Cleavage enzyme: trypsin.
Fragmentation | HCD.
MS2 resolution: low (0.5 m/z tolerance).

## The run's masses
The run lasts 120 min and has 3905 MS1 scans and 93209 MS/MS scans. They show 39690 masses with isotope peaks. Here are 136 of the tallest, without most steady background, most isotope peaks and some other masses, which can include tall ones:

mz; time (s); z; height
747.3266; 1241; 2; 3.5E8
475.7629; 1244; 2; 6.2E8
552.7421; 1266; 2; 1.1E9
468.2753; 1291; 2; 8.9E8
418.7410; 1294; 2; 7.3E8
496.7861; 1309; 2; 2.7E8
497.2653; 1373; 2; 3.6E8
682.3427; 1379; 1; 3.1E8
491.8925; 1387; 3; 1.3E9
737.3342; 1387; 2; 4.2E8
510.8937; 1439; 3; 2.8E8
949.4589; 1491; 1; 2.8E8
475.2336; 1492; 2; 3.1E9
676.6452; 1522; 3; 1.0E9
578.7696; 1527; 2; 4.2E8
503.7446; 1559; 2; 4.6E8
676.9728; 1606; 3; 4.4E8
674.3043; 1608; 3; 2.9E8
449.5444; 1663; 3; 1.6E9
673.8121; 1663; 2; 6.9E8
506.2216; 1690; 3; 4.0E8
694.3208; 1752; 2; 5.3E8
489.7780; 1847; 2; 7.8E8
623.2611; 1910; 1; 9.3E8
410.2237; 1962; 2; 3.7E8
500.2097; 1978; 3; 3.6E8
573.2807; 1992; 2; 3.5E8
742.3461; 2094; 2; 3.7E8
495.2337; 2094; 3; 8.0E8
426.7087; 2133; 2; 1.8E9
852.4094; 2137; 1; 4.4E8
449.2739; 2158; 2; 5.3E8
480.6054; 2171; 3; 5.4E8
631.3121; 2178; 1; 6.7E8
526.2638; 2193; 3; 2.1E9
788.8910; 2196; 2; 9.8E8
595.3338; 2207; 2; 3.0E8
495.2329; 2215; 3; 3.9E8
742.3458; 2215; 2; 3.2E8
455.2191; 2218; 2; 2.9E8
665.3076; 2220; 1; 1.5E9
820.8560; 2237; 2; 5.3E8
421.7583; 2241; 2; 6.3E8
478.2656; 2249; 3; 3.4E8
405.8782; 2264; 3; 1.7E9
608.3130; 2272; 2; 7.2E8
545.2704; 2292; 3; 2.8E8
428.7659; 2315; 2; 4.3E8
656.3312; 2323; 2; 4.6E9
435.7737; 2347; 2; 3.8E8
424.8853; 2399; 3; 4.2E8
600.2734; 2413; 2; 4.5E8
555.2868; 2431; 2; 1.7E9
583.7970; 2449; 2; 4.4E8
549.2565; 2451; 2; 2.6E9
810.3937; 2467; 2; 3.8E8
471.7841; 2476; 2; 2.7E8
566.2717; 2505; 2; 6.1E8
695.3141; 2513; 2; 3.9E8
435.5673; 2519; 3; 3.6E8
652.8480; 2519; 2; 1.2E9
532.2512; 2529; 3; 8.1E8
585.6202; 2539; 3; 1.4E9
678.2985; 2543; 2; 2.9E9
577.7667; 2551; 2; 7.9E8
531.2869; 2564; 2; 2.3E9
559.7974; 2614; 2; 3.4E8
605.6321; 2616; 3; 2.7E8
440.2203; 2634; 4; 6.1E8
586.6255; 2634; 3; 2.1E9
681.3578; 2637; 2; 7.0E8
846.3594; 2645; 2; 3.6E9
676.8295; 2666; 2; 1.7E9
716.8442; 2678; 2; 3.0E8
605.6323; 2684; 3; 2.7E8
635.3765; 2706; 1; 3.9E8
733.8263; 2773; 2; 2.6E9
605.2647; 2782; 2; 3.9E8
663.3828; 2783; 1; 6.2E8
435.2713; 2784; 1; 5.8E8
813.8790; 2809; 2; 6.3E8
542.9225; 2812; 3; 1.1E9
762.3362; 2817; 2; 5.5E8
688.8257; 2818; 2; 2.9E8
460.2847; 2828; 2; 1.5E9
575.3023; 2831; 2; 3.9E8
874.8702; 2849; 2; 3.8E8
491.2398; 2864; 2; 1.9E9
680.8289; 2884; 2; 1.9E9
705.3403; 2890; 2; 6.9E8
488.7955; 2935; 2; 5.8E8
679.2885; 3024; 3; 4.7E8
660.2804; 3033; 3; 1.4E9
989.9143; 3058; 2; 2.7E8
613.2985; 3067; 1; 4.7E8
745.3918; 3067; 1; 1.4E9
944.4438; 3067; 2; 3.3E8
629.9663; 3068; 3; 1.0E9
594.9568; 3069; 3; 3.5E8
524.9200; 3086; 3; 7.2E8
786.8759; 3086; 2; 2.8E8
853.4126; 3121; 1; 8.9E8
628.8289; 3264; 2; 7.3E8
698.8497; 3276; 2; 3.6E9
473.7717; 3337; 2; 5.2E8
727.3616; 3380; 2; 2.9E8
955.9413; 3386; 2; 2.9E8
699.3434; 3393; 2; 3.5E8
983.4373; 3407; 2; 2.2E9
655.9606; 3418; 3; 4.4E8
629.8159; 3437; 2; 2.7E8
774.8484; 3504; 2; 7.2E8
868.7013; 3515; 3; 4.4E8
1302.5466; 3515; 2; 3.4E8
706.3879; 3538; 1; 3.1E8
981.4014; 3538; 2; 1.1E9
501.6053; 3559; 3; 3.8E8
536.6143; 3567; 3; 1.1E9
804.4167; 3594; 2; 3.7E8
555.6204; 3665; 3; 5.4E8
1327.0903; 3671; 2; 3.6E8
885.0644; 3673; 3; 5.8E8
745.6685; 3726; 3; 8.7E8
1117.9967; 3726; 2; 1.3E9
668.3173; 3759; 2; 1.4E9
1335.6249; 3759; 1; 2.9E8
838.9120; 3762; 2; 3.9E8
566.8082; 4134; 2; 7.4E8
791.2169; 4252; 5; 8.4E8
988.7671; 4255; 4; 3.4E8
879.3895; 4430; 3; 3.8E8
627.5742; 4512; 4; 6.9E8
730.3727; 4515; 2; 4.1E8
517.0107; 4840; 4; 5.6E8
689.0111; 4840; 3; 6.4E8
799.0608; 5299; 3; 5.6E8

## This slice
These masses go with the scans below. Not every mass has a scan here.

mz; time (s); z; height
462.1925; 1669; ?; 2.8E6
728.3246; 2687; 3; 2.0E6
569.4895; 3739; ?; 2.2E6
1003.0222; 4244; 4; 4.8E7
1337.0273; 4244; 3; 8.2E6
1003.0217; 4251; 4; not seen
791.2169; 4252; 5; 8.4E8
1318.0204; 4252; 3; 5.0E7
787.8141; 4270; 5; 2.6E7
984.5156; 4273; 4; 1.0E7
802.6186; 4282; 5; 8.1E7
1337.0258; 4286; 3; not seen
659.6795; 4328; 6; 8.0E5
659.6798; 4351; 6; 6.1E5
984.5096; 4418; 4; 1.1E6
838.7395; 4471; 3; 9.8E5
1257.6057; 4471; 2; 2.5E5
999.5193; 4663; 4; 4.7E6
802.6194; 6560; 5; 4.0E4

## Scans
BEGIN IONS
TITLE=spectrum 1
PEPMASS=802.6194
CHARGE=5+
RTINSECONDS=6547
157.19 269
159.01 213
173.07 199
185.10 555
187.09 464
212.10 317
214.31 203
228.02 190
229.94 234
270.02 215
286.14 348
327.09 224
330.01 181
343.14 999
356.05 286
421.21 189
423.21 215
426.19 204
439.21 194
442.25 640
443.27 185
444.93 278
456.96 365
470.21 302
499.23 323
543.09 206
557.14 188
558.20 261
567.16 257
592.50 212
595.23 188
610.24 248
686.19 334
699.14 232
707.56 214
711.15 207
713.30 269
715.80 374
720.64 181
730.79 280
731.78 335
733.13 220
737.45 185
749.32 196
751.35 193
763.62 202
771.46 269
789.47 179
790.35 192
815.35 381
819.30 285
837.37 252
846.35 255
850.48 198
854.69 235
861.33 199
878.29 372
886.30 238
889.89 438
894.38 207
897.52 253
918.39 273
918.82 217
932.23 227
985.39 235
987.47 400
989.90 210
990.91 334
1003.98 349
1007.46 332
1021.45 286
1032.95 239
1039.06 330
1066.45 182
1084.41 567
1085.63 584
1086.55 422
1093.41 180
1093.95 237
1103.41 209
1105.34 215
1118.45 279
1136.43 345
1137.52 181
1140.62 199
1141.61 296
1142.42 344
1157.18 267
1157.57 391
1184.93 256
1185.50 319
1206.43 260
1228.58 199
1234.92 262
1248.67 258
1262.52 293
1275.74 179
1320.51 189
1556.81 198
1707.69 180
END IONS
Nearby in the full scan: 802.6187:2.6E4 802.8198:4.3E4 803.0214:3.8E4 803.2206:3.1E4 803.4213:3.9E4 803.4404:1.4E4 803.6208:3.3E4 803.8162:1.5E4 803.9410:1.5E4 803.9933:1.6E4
Peak assignments:
| m/z | ion |
|---|---|
| 442.25 | y4 |
| 789.47 | y7 +AEF |
| 444.93 | y8++ +V |
| 987.47 | y9 +V |
| 1084.41 | y10 +P |
| 854.69 | y15++ |
| 1039.06 | y19++ |
| 1185.50 | y21++ +YE |
| 1234.92 | y22++ +V |
| 861.33 | y23+++ +L |
| 185.10 | b2 +AI |
| 815.35 | b8 |
| 886.30 | b9 +A |
| 985.39 | b10 +V |
| 157.19 | a2 |
| 771.46 | y7-H2O or b16++ |
| 443.27 | y4 isotope |
Proposed sequence: AISNNEADAVTLDGGLVYEAGLKPNNLK(cam)PVVAEFHGTK
ID confidence: about even, 50%
Not ruled out: AISNNEADAVTLDGGLVYEAGLKPNNLKPVVAEFH(cam)GTK [less likely, 10%]; AISNNEADAVTLDGGLVYEAGLKPNNLKPVVAE(cam)FHGTK [less likely, 5%]; AISNNEADAVTLDGGLVYEAGLK(cam)PNNLKPVVAEFHGTK [less likely, 5%]; none of these [less likely, 30%]

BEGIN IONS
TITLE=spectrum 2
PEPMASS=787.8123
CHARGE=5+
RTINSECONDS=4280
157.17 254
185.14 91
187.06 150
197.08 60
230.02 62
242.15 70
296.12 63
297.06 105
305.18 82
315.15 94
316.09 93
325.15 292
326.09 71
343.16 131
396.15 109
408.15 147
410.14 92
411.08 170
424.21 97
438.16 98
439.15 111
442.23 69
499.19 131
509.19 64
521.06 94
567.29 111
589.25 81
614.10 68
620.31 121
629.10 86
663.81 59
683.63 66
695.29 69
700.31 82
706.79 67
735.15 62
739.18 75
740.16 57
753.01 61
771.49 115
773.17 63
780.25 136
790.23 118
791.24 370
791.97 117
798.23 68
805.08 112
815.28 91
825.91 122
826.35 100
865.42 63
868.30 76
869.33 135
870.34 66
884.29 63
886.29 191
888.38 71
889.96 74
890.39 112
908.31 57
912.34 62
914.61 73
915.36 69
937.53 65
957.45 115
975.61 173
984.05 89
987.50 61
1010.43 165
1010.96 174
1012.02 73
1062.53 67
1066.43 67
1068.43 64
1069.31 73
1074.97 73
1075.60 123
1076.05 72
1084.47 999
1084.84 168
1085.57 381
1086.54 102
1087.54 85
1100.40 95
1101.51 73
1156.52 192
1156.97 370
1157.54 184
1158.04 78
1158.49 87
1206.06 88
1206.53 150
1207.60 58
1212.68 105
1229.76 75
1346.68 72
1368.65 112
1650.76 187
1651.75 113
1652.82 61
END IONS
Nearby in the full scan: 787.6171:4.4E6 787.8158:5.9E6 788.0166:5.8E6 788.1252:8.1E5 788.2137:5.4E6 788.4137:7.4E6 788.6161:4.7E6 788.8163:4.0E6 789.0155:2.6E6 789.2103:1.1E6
Peak assignments: no assignments
Proposed sequence: unassigned

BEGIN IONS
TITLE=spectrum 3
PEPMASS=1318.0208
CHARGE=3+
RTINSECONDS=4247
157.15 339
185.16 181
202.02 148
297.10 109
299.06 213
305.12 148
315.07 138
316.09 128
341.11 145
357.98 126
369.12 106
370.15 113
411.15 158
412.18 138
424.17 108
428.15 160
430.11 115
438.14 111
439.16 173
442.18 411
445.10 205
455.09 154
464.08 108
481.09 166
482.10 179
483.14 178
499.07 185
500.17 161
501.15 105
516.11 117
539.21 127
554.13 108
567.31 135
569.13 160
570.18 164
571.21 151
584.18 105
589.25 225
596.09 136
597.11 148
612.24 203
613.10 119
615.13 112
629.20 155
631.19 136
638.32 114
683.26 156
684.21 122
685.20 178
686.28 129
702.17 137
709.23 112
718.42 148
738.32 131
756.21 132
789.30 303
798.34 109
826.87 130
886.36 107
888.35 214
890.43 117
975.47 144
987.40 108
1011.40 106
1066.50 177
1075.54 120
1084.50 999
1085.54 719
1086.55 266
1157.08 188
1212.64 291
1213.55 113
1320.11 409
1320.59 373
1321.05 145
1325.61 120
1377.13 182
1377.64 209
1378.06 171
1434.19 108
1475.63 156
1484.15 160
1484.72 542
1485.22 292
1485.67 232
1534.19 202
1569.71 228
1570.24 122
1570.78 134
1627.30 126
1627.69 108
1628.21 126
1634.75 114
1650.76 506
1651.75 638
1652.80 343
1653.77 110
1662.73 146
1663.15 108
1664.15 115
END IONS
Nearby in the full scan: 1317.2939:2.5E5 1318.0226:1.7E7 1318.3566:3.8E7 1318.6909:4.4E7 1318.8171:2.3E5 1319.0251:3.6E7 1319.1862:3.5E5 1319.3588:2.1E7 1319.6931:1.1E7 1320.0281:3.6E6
Peak assignments:
| m/z | ion |
|---|---|
| 305.12 | y3 +GTK |
| 442.18 | y4 +H |
| 589.25 | y5 +F |
| 718.42 | y6 +E |
| 789.30 | y7 +A |
| 888.35 | y8 +V |
| 987.40 | y9 +V |
| 1084.50 | y10 +P |
| 1212.64 | y11 +K |
| 1325.61 | y12 +L |
| 1650.76 | y15 +PNN |
| 1075.54 | y20++ |
| 1157.08 | y21++ +Y |
| 1320.11 | y25++ |
| 1377.64 | y26++ +D |
| 1484.72 | y28++ +TL |
| 1627.30 | y31++ +DAV |
| 185.16 | b2 +AI |
| 629.20 | b6 |
| 886.36 | b9 +ADA |
| 424.17 | y4-H2O |
| 369.12 | b4-NH3 |
| 612.24 | b6-NH3 |
| 683.26 | b7-NH3 |
| 157.15 | a2 |
| 1085.54 | y10 isotope |
| 1213.55 | y11 isotope |
| 1651.75 | y15 isotope |
Proposed sequence: AISNNEADAVTLDGGLVYEAGLKPNNLKPVVAEFHGTK
ID confidence: almost certain, 99%
Not ruled out: none

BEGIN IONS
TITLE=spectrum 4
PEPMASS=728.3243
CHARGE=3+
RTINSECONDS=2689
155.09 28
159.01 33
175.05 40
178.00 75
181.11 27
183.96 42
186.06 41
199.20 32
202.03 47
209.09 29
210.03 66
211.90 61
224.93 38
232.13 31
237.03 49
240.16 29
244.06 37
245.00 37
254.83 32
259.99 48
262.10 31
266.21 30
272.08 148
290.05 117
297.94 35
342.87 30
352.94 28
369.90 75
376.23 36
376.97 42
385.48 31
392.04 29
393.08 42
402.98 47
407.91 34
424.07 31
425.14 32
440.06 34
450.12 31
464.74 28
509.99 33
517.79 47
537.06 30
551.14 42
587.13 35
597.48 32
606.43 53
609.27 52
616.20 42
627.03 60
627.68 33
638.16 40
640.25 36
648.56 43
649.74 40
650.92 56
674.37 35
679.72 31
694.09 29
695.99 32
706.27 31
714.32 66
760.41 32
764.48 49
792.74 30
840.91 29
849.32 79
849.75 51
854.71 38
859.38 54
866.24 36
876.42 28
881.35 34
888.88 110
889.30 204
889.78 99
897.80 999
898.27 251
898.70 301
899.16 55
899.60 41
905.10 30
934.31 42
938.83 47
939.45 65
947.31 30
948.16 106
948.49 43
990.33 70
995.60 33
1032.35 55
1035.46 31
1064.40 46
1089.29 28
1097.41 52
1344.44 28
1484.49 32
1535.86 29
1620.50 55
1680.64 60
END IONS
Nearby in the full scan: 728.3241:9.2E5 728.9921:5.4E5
Peak assignments:
| m/z | ion |
|---|---|
| 175.05 | y1 +R |
| 393.08 | y3 +AF |
| 450.12 | y4 +G |
| 714.32 | y6 +YT |
| 934.31 | y8 +YG |
| 1097.41 | y9 +Y |
| 897.80 | y15++ |
| 290.05 | b2 +EC(cam) |
| 888.88 | y15-H2O++ |
| 272.08 | b2-H2O |
| 262.10 | a2 |
Proposed sequence: EC(cam)VPNSNERYYGYTGAFR
ID confidence: almost certain, 98%
Not ruled out: none

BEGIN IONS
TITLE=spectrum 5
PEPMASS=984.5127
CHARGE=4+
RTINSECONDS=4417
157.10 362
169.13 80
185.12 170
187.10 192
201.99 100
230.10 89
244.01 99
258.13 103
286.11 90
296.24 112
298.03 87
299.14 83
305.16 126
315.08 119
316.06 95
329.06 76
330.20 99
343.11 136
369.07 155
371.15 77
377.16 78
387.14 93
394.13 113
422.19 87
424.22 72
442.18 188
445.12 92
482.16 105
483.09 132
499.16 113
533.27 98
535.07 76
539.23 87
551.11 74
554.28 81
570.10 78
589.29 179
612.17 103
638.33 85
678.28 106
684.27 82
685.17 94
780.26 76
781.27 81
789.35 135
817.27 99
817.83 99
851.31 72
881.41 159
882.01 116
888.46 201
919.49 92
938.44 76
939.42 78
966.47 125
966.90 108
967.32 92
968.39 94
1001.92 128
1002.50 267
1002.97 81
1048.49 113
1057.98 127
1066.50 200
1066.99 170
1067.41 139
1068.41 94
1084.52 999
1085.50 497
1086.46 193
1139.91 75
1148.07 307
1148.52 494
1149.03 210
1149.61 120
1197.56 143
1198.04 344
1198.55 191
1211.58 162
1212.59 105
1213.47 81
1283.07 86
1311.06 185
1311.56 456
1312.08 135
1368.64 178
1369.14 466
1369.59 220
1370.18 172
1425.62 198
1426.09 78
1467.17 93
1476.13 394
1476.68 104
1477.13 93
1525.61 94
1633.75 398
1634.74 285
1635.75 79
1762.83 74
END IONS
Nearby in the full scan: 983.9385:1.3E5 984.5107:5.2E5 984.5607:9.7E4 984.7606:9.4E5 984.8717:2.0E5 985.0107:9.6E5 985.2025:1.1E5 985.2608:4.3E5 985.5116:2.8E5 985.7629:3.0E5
Peak assignments:
| m/z | ion |
|---|---|
| 305.16 | y3 +GTK |
| 442.18 | y4 +H |
| 589.29 | y5 +F |
| 789.35 | y7 +AE |
| 888.46 | y8 +V |
| 1084.52 | y10 +PV |
| 1212.59 | y11 +K |
| 1633.75 | y15 |
| 881.41 | y16++ +K |
| 938.44 | y17++ +L |
| 966.47 | y18++ +G |
| 1001.92 | y19++ +A |
| 1066.99 | y20++ +E |
| 1148.52 | y21++ +Y |
| 1198.04 | y22++ +V |
| 1311.56 | y25++ +GGL |
| 1369.14 | y26++ +D |
| 1476.13 | y28++ +TL |
| 1525.61 | y29++ +V |
| 185.12 | b2 +AI |
| 966.90 | b19++ |
| 1426.09 | b28++ |
| 230.10 | y2-H2O |
| 424.22 | y4-H2O |
| 482.16 | b5-H2O |
| 612.17 | b6-NH3 |
| 968.39 | b10-NH3 |
| 157.10 | a2 |
| 1085.50 | y10 isotope |
| 1213.47 | y11 isotope |
| 1634.74 | y15 isotope |
Proposed sequence: AISNNEADAVTLDGGLVYEAGLKPN(-nh3)NLKPVVAEFHGTK
ID confidence: less likely, 35%
Not ruled out: AISNNEADAVTLDGGLVYEAGLKPNN(-nh3)LKPVVAEFHGTK [less likely, 35%]; none of these [less likely, 30%]

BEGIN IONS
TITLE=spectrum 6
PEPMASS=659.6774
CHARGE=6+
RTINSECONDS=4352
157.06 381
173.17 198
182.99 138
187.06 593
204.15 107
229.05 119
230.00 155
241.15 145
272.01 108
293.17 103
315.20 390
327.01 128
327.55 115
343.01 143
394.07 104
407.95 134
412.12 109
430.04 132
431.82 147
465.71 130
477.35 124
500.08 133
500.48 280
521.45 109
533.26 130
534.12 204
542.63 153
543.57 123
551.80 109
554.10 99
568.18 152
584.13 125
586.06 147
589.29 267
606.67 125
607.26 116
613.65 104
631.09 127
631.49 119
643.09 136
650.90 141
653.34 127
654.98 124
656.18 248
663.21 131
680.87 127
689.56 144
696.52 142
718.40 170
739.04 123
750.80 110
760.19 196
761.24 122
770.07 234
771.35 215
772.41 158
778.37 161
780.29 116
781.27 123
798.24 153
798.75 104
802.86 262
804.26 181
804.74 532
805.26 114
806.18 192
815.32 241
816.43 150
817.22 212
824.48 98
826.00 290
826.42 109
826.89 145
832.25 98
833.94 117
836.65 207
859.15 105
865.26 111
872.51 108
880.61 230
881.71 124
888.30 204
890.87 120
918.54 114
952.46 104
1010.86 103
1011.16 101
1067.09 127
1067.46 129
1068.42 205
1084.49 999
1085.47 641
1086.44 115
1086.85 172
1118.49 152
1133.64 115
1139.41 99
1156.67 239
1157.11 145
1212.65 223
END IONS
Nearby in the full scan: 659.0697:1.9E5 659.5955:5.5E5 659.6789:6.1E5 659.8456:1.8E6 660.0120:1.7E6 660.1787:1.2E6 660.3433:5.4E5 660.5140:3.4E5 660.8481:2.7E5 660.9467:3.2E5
Compared with scan 3, the neutral mass is about 0.98 Da heavier. The peaks in common include that scan's y5, y6, y10, y11 and y21++.
Peak assignments:
| m/z | ion |
|---|---|
| 589.29 | y5 |
| 718.40 | y6 +E |
| 1084.49 | y10 |
| 1212.65 | y11 +K |
| 1011.16 | y19++ |
| 1157.11 | y21++ +YE |
| 804.74 | y22+++ +V |
| 315.20 | b6++ |
| 815.32 | b8 +AD |
| 157.06 | a2 |
| 771.35 | y7-H2O or b16++ |
| 816.43 | b8 isotope |
| 1085.47 | y10 isotope |
Proposed sequence: AISNNEADAVTLDGGLVYEAGLKPNN(deam)LKPVVAEFHGTK
ID confidence: about even, 50%
Not ruled out: AISNNEADAVTLDGGLVYEAGLKPN(deam)NLKPVVAEFHGTK [about even, 40%]

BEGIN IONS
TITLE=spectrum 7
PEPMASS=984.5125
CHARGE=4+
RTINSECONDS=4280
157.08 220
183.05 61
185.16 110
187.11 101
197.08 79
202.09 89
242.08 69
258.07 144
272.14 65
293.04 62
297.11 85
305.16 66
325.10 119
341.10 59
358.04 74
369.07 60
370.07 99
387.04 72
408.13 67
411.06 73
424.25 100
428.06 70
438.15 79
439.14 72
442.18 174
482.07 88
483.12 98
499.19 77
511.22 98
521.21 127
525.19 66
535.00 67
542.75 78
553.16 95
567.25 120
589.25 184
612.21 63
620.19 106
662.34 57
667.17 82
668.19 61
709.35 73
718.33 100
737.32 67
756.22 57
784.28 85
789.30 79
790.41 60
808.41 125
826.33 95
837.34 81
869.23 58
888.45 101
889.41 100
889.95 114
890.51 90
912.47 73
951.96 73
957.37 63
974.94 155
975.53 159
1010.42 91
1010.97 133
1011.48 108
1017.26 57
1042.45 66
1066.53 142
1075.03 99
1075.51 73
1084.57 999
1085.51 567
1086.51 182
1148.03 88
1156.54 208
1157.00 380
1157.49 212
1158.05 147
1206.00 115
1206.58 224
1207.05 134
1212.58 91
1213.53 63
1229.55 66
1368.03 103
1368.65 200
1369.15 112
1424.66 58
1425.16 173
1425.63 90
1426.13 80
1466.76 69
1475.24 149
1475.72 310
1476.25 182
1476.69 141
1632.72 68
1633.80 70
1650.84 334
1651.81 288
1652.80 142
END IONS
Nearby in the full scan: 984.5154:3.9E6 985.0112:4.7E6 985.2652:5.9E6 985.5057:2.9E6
Peak assignments: no assignments
Proposed sequence: not identified

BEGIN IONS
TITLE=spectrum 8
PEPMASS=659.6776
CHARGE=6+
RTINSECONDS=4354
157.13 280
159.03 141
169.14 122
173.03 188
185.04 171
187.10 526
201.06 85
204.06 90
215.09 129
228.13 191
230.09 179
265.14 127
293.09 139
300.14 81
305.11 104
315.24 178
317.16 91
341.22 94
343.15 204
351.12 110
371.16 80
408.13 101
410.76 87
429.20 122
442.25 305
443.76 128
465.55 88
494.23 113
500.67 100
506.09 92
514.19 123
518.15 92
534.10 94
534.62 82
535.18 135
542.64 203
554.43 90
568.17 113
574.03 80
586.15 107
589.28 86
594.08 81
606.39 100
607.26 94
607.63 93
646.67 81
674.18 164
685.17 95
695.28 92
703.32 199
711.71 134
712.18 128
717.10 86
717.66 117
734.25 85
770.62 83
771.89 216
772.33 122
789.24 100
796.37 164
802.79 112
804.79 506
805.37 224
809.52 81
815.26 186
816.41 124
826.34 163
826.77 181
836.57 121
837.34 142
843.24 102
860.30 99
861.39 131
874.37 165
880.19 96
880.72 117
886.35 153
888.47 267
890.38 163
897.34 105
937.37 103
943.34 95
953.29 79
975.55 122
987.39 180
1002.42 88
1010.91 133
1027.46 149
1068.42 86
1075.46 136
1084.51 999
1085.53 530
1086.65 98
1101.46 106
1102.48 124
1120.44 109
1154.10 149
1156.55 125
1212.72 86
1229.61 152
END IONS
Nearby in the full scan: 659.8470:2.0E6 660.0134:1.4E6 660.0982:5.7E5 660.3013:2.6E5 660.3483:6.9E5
Peak assignments:
| m/z | ion |
|---|---|
| 305.11 | y3 +GTK |
| 442.25 | y4 +H |
| 589.28 | y5 +F |
| 789.24 | y7 +AE |
| 888.47 | y8 +V |
| 987.39 | y9 +V |
| 1084.51 | y10 +P |
| 1212.72 | y11 +K |
| 1010.91 | y19++ |
| 1075.46 | y20++ +E |
| 804.79 | y22+++ +VY |
| 185.04 | b2 +AI |
| 815.26 | b8 |
| 886.35 | b9 +A |
| 230.09 | y2-H2O |
| 1068.42 | b11-H2O |
| 816.41 | b8 isotope |
| 1085.53 | y10 isotope |
Proposed sequence: AISNNEADAVTLDGGLVYEAGLKPNN(deam)LKPVVAEFHGTK
ID confidence: about even, 50%
Not ruled out: AISNNEADAVTLDGGLVYEAGLKPN(deam)NLKPVVAEFHGTK [about even, 45%]

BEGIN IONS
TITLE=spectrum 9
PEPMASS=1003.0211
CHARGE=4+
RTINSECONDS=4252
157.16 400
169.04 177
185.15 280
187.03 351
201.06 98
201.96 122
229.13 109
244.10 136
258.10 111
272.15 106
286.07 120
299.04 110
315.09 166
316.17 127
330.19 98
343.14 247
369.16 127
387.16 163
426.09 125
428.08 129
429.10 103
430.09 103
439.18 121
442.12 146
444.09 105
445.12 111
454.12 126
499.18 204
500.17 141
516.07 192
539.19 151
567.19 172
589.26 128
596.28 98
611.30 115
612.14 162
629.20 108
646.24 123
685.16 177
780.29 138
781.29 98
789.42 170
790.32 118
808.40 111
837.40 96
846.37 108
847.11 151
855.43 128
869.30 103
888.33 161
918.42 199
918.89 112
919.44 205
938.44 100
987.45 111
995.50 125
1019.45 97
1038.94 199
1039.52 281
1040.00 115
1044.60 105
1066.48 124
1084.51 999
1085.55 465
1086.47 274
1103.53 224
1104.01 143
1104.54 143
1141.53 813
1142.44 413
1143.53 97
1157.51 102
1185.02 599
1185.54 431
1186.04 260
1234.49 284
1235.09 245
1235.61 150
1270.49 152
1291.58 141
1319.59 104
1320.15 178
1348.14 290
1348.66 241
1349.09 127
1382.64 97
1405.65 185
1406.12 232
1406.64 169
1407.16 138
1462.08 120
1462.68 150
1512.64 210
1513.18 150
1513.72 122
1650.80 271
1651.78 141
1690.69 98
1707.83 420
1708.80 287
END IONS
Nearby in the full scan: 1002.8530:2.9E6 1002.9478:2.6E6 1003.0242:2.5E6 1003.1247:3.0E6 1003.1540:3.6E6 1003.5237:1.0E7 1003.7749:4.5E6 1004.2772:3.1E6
Peak assignments:
| m/z | ion |
|---|---|
| 442.12 | y4 |
| 589.26 | y5 +F |
| 789.42 | y7 +AE |
| 888.33 | y8 +V |
| 987.45 | y9 +V |
| 1084.51 | y10 +P |
| 1382.64 | y12 +LK(cam) |
| 1707.83 | y15 +PNN |
| 1039.52 | y19++ |
| 1103.53 | y20++ +E |
| 1185.02 | y21++ +Y |
| 1234.49 | y22++ +V |
| 1291.58 | y23++ +L |
| 1320.15 | y24++ +G |
| 1348.14 | y25++ +G |
| 1406.12 | y26++ +D |
| 1512.64 | y28++ +TL |
| 185.15 | b2 +AI |
| 272.15 | b3 +S |
| 629.20 | b6 +NNE |
| 1066.48 | y10-H2O |
| 369.16 | b4-NH3 |
| 611.30 | b6-H2O |
| 612.14 | b6-NH3 |
| 869.30 | b9-NH3 |
| 157.16 | a2 |
| 244.10 | a3 |
| 1085.55 | y10 isotope |
| 1708.80 | y15 isotope |
Proposed sequence: AISNNEADAVTLDGGLVYEAGLKPNNLK(cam)PVVAEFHGTK
ID confidence: about even, 45%
Not ruled out: AISNNEADAVTLDGGLVYEAGLKPNNLKPVVAEFH(cam)GTK [less likely, 10%]; AISNNEADAVTLDGGLVYEAGLK(cam)PNNLKPVVAEFHGTK [less likely, 10%]; none of these [less likely, 35%]

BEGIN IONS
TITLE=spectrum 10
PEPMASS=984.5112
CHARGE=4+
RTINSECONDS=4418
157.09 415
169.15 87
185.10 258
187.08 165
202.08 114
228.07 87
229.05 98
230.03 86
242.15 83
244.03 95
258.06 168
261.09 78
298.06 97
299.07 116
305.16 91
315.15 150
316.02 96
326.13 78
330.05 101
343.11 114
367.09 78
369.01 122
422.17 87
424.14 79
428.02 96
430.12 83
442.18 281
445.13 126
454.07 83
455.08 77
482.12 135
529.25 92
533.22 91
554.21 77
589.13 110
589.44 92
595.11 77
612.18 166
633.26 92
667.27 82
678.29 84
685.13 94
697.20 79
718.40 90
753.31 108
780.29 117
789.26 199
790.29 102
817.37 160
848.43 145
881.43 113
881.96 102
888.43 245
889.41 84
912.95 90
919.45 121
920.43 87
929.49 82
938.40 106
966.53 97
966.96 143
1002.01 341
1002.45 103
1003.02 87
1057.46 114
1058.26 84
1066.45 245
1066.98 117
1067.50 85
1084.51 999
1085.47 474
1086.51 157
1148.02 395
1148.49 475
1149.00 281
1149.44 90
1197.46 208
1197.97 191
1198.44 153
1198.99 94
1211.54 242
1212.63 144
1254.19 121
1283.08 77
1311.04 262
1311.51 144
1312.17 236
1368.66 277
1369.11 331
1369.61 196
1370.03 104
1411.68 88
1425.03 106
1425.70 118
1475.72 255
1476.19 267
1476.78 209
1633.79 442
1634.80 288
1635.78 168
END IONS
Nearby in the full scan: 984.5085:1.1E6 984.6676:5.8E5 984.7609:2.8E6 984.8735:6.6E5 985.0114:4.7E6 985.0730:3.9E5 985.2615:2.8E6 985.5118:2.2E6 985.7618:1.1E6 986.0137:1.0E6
Peak assignments:
| m/z | ion |
|---|---|
| 305.16 | y3 +GTK |
| 442.18 | y4 +H |
| 589.13 | y5 +F |
| 718.40 | y6 +E |
| 789.26 | y7 +A |
| 888.43 | y8 +V |
| 1084.51 | y10 +PV |
| 1212.63 | y11 +K |
| 1633.79 | y15 |
| 817.37 | y15++ |
| 881.43 | y16++ +K |
| 966.53 | y18++ +GL |
| 1002.01 | y19++ +A |
| 1066.98 | y20++ +E |
| 1148.49 | y21++ +Y |
| 1254.19 | y23++ +LV |
| 1369.11 | y26++ +DGG |
| 1425.70 | y27++ +L |
| 1476.19 | y28++ +T |
| 185.10 | b2 +AI |
| 424.14 | y4-H2O |
| 612.18 | b6-NH3 |
| 157.09 | a2 |
| 244.03 | a3 |
| 790.29 | y7 isotope |
| 889.41 | y8 isotope |
| 1085.47 | y10 isotope |
| 1634.80 | y15 isotope |
Proposed sequence: AISNNEADAVTLDGGLVYEAGLKPNN(-nh3)LKPVVAEFHGTK
ID confidence: less likely, 35%
Not ruled out: AISNNEADAVTLDGGLVYEAGLKPN(-nh3)NLKPVVAEFHGTK [less likely, 35%]; none of these [less likely, 30%]

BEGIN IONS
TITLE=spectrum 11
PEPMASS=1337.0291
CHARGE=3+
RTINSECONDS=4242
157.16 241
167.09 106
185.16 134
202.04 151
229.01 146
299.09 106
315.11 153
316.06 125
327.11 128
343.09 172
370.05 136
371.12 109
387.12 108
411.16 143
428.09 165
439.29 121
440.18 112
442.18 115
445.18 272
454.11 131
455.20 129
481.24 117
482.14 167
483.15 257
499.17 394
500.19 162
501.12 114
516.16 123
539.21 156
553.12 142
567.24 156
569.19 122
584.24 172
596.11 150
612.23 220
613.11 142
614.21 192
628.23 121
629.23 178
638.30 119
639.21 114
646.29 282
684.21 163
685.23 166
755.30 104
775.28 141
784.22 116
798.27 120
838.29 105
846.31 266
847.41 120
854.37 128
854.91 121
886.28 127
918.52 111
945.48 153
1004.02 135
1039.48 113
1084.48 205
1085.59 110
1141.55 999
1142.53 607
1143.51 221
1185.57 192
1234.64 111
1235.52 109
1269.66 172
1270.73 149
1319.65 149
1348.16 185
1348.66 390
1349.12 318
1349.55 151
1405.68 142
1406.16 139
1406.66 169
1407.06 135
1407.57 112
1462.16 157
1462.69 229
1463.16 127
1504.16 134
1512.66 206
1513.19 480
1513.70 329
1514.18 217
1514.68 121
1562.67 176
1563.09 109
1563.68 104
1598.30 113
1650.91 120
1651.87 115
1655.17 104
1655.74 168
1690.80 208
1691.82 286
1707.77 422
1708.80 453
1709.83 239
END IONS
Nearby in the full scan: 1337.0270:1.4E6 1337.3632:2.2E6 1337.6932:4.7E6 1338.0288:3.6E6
Relative to scan 3, the neutral mass is about 57.02 Da heavier. The peaks in common include that scan's b6 and b9. Moved by the same mass: scan 3's y4 to 499.17, y5 to 646.29, y6 to 775.28, y7 to 846.31, y8 to 945.48.
Peak assignments:
| m/z | ion |
|---|---|
| 499.17 | y4 |
| 646.29 | y5 +F |
| 775.28 | y6 +E |
| 846.31 | y7 +A |
| 945.48 | y8 +V |
| 1141.55 | y10 +PV |
| 1269.66 | y11 +K |
| 1707.77 | y15 |
| 854.37 | y15++ |
| 918.52 | y16++ +K |
| 1039.48 | y19++ +AGL |
| 1185.57 | y21++ +YE |
| 1234.64 | y22++ +V |
| 1319.65 | y24++ +GL |
| 1348.66 | y25++ +G |
| 1405.68 | y26++ +D |
| 1462.69 | y27++ +L |
| 1513.19 | y28++ +T |
| 1598.30 | y30++ +AV |
| 629.23 | b6 |
| 886.28 | b9 +ADA |
| 628.23 | y5-H2O |
| 483.15 | b5-NH3 |
| 612.23 | b6-NH3 |
| 798.27 | b8-NH3 |
| 1513.70 | a16 |
| 482.14 | b5-H2O or y4-NH3 |
| 1690.80 | y32++ or y15-NH3 |
| 847.41 | y7 isotope |
| 1142.53 | y10 isotope |
| 1270.73 | y11 isotope |
| 1708.80 | y15 isotope |
Proposed sequence: AISNNEADAVTLDGGLVYEAGLKPNNLKPVVAEFH(cam)GTK
ID confidence: more likely than not, 70%
Not ruled out: none of these [less likely, 30%]

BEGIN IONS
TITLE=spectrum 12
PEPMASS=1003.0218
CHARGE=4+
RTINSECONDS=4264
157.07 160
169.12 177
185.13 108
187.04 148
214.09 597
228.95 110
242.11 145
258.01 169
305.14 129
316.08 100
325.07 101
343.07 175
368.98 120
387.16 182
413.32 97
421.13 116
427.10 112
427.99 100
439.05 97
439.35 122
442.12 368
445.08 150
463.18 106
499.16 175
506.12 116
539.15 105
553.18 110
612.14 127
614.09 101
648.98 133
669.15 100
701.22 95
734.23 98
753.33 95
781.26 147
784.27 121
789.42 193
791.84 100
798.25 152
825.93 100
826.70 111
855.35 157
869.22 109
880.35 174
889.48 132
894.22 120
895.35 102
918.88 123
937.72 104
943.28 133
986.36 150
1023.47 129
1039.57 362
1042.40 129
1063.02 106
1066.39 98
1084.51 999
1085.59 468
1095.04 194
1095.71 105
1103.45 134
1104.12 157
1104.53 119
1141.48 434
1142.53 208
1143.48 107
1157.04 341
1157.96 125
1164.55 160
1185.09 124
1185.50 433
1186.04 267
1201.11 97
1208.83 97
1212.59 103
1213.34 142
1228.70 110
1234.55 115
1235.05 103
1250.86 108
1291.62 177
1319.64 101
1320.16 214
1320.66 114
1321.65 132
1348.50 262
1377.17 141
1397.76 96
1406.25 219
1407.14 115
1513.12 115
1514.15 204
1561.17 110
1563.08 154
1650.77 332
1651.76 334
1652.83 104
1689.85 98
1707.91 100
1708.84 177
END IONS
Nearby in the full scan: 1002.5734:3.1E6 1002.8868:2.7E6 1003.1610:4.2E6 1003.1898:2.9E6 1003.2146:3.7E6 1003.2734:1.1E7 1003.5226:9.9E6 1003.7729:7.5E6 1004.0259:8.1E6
Peak assignments: no assignments
Proposed sequence: no peptide assigned

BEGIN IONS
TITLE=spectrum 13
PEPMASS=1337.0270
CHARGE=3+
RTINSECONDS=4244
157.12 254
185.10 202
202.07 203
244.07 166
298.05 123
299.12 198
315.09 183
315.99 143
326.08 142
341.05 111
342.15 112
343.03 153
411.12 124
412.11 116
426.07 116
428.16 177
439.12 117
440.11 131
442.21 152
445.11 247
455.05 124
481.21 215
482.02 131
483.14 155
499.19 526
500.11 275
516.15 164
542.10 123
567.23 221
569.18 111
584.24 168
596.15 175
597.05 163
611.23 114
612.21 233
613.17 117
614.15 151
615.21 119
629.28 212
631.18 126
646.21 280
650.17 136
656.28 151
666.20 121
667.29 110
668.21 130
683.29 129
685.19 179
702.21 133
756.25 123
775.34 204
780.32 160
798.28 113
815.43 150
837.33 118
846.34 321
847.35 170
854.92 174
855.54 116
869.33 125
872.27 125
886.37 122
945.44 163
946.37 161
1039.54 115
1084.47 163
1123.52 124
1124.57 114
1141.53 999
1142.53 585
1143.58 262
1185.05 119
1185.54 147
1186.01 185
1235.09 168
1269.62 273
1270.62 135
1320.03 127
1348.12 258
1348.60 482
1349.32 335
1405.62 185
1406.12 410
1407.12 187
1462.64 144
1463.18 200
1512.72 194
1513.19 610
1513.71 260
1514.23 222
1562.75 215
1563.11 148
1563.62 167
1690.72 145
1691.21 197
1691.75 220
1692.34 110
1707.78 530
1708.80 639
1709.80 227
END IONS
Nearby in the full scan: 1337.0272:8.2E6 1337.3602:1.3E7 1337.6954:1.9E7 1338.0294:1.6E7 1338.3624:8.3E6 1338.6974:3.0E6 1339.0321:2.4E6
Relative to scan 3, the neutral mass is about 57.02 Da heavier. Recurring here: that scan's b2 and b9. Shifted by that mass: that scan's y4 to 499.19, y5 to 646.21, y6 to 775.34, y7 to 846.34, y8 to 945.44.
Peak assignments:
| m/z | ion |
|---|---|
| 499.19 | y4 |
| 646.21 | y5 +F |
| 775.34 | y6 +E |
| 846.34 | y7 +A |
| 945.44 | y8 +V |
| 1141.53 | y10 +PV |
| 1269.62 | y11 +K |
| 1707.78 | y15 |
| 1039.54 | y19++ |
| 1185.54 | y21++ +YE |
| 1235.09 | y22++ +V |
| 1348.60 | y25++ +GGL |
| 1406.12 | y26++ +D |
| 1513.19 | y28++ +TL |
| 1562.75 | y29++ +V |
| 185.10 | b2 +AI |
| 815.43 | b8 |
| 886.37 | b9 +A |
| 481.21 | y4-H2O |
| 1123.52 | y10-H2O |
| 483.14 | b5-NH3 |
| 611.23 | b6-H2O |
| 612.21 | b6-NH3 |
| 798.28 | b8-NH3 |
| 869.33 | b9-NH3 |
| 157.12 | a2 |
| 244.07 | a3 |
| 1513.71 | a16 |
| 629.28 | b6 or y5-NH3 |
| 613.17 | b6-NH3 isotope |
| 847.35 | y7 isotope |
| 1142.53 | y10 isotope |
| 1270.62 | y11 isotope |
| 1708.80 | y15 isotope |
Proposed sequence: AISNNEADAVTLDGGLVYEAGLKPNNLKPVVAEFH(cam)GTK
ID confidence: more likely than not, 70%
Not ruled out: none of these [less likely, 30%]

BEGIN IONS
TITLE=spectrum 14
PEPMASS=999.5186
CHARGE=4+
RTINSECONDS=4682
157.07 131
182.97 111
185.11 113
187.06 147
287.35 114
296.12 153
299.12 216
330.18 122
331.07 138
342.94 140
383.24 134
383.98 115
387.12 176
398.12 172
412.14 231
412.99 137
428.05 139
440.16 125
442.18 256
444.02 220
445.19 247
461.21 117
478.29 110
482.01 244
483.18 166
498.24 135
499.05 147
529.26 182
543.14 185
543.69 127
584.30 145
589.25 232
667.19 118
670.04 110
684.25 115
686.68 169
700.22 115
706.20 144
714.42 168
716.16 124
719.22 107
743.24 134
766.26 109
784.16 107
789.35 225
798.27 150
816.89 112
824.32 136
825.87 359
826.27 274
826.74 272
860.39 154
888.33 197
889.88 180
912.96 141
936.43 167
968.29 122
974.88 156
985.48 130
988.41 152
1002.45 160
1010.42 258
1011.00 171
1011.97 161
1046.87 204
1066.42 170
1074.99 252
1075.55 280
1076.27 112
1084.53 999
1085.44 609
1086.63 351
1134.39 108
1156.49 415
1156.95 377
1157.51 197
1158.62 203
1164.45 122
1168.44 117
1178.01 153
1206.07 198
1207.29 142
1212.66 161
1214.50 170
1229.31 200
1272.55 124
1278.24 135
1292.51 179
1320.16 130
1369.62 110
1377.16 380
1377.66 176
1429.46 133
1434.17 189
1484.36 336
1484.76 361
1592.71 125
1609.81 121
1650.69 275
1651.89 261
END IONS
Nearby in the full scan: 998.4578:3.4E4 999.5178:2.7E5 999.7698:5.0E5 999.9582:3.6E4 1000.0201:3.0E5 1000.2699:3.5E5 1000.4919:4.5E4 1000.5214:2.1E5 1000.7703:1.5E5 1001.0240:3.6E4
Peak assignments: no assignments
Proposed sequence: not identified

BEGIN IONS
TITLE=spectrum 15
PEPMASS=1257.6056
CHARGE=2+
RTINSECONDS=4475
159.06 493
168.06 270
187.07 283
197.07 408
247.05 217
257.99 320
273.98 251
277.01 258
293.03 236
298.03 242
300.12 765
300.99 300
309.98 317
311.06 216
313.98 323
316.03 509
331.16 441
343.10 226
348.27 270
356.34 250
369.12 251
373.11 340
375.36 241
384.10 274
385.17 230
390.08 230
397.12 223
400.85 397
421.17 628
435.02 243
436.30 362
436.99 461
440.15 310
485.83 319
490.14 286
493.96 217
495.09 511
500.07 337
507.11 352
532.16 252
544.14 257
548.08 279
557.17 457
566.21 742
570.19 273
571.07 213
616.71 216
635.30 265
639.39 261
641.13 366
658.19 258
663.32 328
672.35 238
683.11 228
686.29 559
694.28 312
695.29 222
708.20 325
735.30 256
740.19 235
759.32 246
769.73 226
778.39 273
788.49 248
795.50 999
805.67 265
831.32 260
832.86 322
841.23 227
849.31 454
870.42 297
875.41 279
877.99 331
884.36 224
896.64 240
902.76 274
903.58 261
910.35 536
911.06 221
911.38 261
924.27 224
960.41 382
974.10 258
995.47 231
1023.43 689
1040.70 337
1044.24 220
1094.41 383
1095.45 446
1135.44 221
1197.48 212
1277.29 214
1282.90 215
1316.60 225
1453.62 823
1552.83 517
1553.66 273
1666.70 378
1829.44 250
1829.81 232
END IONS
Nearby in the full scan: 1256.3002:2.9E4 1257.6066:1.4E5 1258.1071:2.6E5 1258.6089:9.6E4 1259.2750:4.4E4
Peak assignments:
| m/z | ion |
|---|---|
| 309.98 | y2 +YK |
| 495.09 | y4 +GQ |
| 566.21 | y5 +A |
| 694.28 | y6 +Q |
| 795.50 | y7 +T |
| 910.35 | y8 +D |
| 1023.43 | y9 +L |
| 1094.41 | y10 +A |
| 1453.62 | y13 +TEE |
| 1552.83 | y14 +V |
| 300.12 | b2 +IW |
| 686.29 | b6 |
| 849.31 | b7 +Y |
| 293.03 | y2-NH3 |
| 421.17 | y3-NH3 |
| 778.39 | y7-NH3 |
| 831.32 | b7-H2O |
| 658.19 | a6 |
| 159.06 | immonium W |
| 1553.66 | y14 isotope |
Proposed sequence: IWEGEAYLVTEEALDTQAGQYK
ID confidence: almost certain, 99%
Not ruled out: none

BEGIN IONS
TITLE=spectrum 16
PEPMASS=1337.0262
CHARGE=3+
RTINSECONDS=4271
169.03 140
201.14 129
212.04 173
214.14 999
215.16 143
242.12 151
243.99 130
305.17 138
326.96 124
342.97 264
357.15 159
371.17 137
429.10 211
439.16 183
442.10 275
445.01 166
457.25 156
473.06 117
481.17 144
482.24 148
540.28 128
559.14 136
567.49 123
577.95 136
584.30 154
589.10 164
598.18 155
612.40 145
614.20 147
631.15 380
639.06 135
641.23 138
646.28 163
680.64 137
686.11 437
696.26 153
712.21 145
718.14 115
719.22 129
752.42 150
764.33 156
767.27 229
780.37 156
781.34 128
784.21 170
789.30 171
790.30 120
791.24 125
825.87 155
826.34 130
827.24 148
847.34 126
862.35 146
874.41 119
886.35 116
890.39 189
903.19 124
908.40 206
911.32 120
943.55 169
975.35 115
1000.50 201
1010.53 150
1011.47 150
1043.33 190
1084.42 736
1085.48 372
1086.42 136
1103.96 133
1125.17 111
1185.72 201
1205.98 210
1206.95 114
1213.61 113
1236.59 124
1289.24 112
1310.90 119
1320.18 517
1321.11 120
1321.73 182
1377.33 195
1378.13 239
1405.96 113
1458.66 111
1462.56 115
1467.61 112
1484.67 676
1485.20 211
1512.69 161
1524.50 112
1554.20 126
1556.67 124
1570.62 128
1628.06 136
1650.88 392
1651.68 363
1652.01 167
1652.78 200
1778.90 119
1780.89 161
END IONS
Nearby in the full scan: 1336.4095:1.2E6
Relative to scan 3, this peptide measures about 57.02 Da heavier. The peaks in common include that scan's y5, y6, y7, y10, y15, y25++, y26++ and y28++. Moved by the same mass: that scan's b2 to 242.12, b6 to 686.11.
Peak assignments:
| m/z | ion |
|---|---|
| 305.17 | y3 +GTK |
| 442.10 | y4 +H |
| 589.10 | y5 +F |
| 718.14 | y6 +E |
| 789.30 | y7 +A |
| 1084.42 | y10 +PVV |
| 1650.88 | y15 |
| 825.87 | y15++ |
| 1778.90 | y16 +K |
| 1010.53 | y19++ +AGL |
| 1205.98 | y22++ +VYE |
| 1320.18 | y25++ +GGL |
| 1377.33 | y26++ +D |
| 1484.67 | y28++ +TL |
| 242.12 | b2 +(cam)-AI |
| 686.11 | b6 |
| 1467.61 | b15-H2O |
| 214.14 | a2 |
| 1085.48 | y10 isotope |
| 1651.68 | y15 isotope |
Proposed sequence: (cam)-AISNNEADAVTLDGGLVYEAGLKPNNLKPVVAEFHGTK
ID confidence: more likely than not, 65%
Not ruled out: none of these [less likely, 35%]

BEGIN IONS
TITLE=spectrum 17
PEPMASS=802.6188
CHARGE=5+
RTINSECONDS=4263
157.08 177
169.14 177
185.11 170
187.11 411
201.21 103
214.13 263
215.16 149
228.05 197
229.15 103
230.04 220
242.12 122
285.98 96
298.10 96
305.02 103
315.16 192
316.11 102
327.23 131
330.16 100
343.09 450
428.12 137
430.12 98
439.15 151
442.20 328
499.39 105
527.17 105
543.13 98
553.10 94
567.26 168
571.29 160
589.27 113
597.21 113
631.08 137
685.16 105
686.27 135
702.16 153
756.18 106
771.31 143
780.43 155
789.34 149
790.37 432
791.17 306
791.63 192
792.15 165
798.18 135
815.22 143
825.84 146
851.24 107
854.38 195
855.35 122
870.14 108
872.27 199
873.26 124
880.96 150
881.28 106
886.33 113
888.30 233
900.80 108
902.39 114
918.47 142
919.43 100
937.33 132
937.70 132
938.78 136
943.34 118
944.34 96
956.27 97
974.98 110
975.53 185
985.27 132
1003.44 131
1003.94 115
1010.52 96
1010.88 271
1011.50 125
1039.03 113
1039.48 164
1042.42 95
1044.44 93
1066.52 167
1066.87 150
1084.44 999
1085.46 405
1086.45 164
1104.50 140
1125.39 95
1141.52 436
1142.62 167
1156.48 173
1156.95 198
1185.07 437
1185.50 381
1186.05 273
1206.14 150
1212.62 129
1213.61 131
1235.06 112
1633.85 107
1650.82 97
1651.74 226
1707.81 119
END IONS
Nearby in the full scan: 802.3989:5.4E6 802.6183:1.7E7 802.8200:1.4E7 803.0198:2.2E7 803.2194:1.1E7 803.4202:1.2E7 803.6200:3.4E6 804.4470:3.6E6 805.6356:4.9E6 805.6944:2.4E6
Peak assignments:
| m/z | ion |
|---|---|
| 305.02 | y3 +GTK |
| 442.20 | y4 +H |
| 589.27 | y5 +F |
| 789.34 | y7 +AE |
| 888.30 | y8 +V |
| 1084.44 | y10 +PV |
| 1212.62 | y11 +K |
| 1650.82 | y15 |
| 974.98 | y18++ +GLK |
| 1010.88 | y19++ +A |
| 1156.95 | y21++ +YE |
| 1206.14 | y22++ +V |
| 956.27 | y27+++ |
| 242.12 | b2 +(cam)-AI |
| 686.27 | b6 |
| 872.27 | b8 +AD |
| 943.34 | b9 +A |
| 1042.42 | b10 +V |
| 230.04 | y2-H2O |
| 571.29 | y5-H2O |
| 1125.39 | b11-H2O |
| 214.13 | a2 |
| 771.31 | y7-H2O or y21+++ |
| 873.26 | b8 isotope |
| 1085.46 | y10 isotope |
Proposed sequence: (cam)-AISNNEADAVTLDGGLVYEAGLKPNNLKPVVAEFHGTK
ID confidence: less likely, 35%
Not ruled out: AISNNEADAVTLDGGLVYEAGLK(cam)PNNLKPVVAEFHGTK [less likely, 20%]; AISNNE(cam)ADAVTLDGGLVYEAGLKPNNLKPVVAEFHGTK [less likely, 5%]; none of these [about even, 40%]

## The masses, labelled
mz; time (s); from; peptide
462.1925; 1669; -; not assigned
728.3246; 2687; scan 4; EC(cam)VPNSNERYYGYTGAFR
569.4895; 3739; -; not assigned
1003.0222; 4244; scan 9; AISNNEADAVTLDGGLVYEAGLKPNNLK(cam)PVVAEFHGTK (only a guess)
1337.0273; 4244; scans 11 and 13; AISNNEADAVTLDGGLVYEAGLKPNNLKPVVAEFH(cam)GTK (uncertain)
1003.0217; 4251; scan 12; not assigned
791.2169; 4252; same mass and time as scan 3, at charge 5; AISNNEADAVTLDGGLVYEAGLKPNNLKPVVAEFHGTK
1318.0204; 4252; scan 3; AISNNEADAVTLDGGLVYEAGLKPNNLKPVVAEFHGTK
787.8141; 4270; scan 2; not assigned
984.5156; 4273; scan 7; not assigned
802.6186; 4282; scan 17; (cam)-AISNNEADAVTLDGGLVYEAGLKPNNLKPVVAEFHGTK (only a guess)
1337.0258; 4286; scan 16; (cam)-AISNNEADAVTLDGGLVYEAGLKPNNLKPVVAEFHGTK (uncertain)
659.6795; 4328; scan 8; AISNNEADAVTLDGGLVYEAGLKPNN(deam)LKPVVAEFHGTK (site uncertain)
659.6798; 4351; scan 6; AISNNEADAVTLDGGLVYEAGLKPNN(deam)LKPVVAEFHGTK (site uncertain)
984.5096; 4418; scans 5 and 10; AISNNEADAVTLDGGLVYEAGLKPNN(-nh3)LKPVVAEFHGTK (only a guess)
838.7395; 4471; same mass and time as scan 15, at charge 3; IWEGEAYLVTEEALDTQAGQYK
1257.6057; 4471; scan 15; IWEGEAYLVTEEALDTQAGQYK
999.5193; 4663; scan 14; not assigned
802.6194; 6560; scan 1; AISNNEADAVTLDGGLVYEAGLKPNNLK(cam)PVVAEFHGTK (only a guess)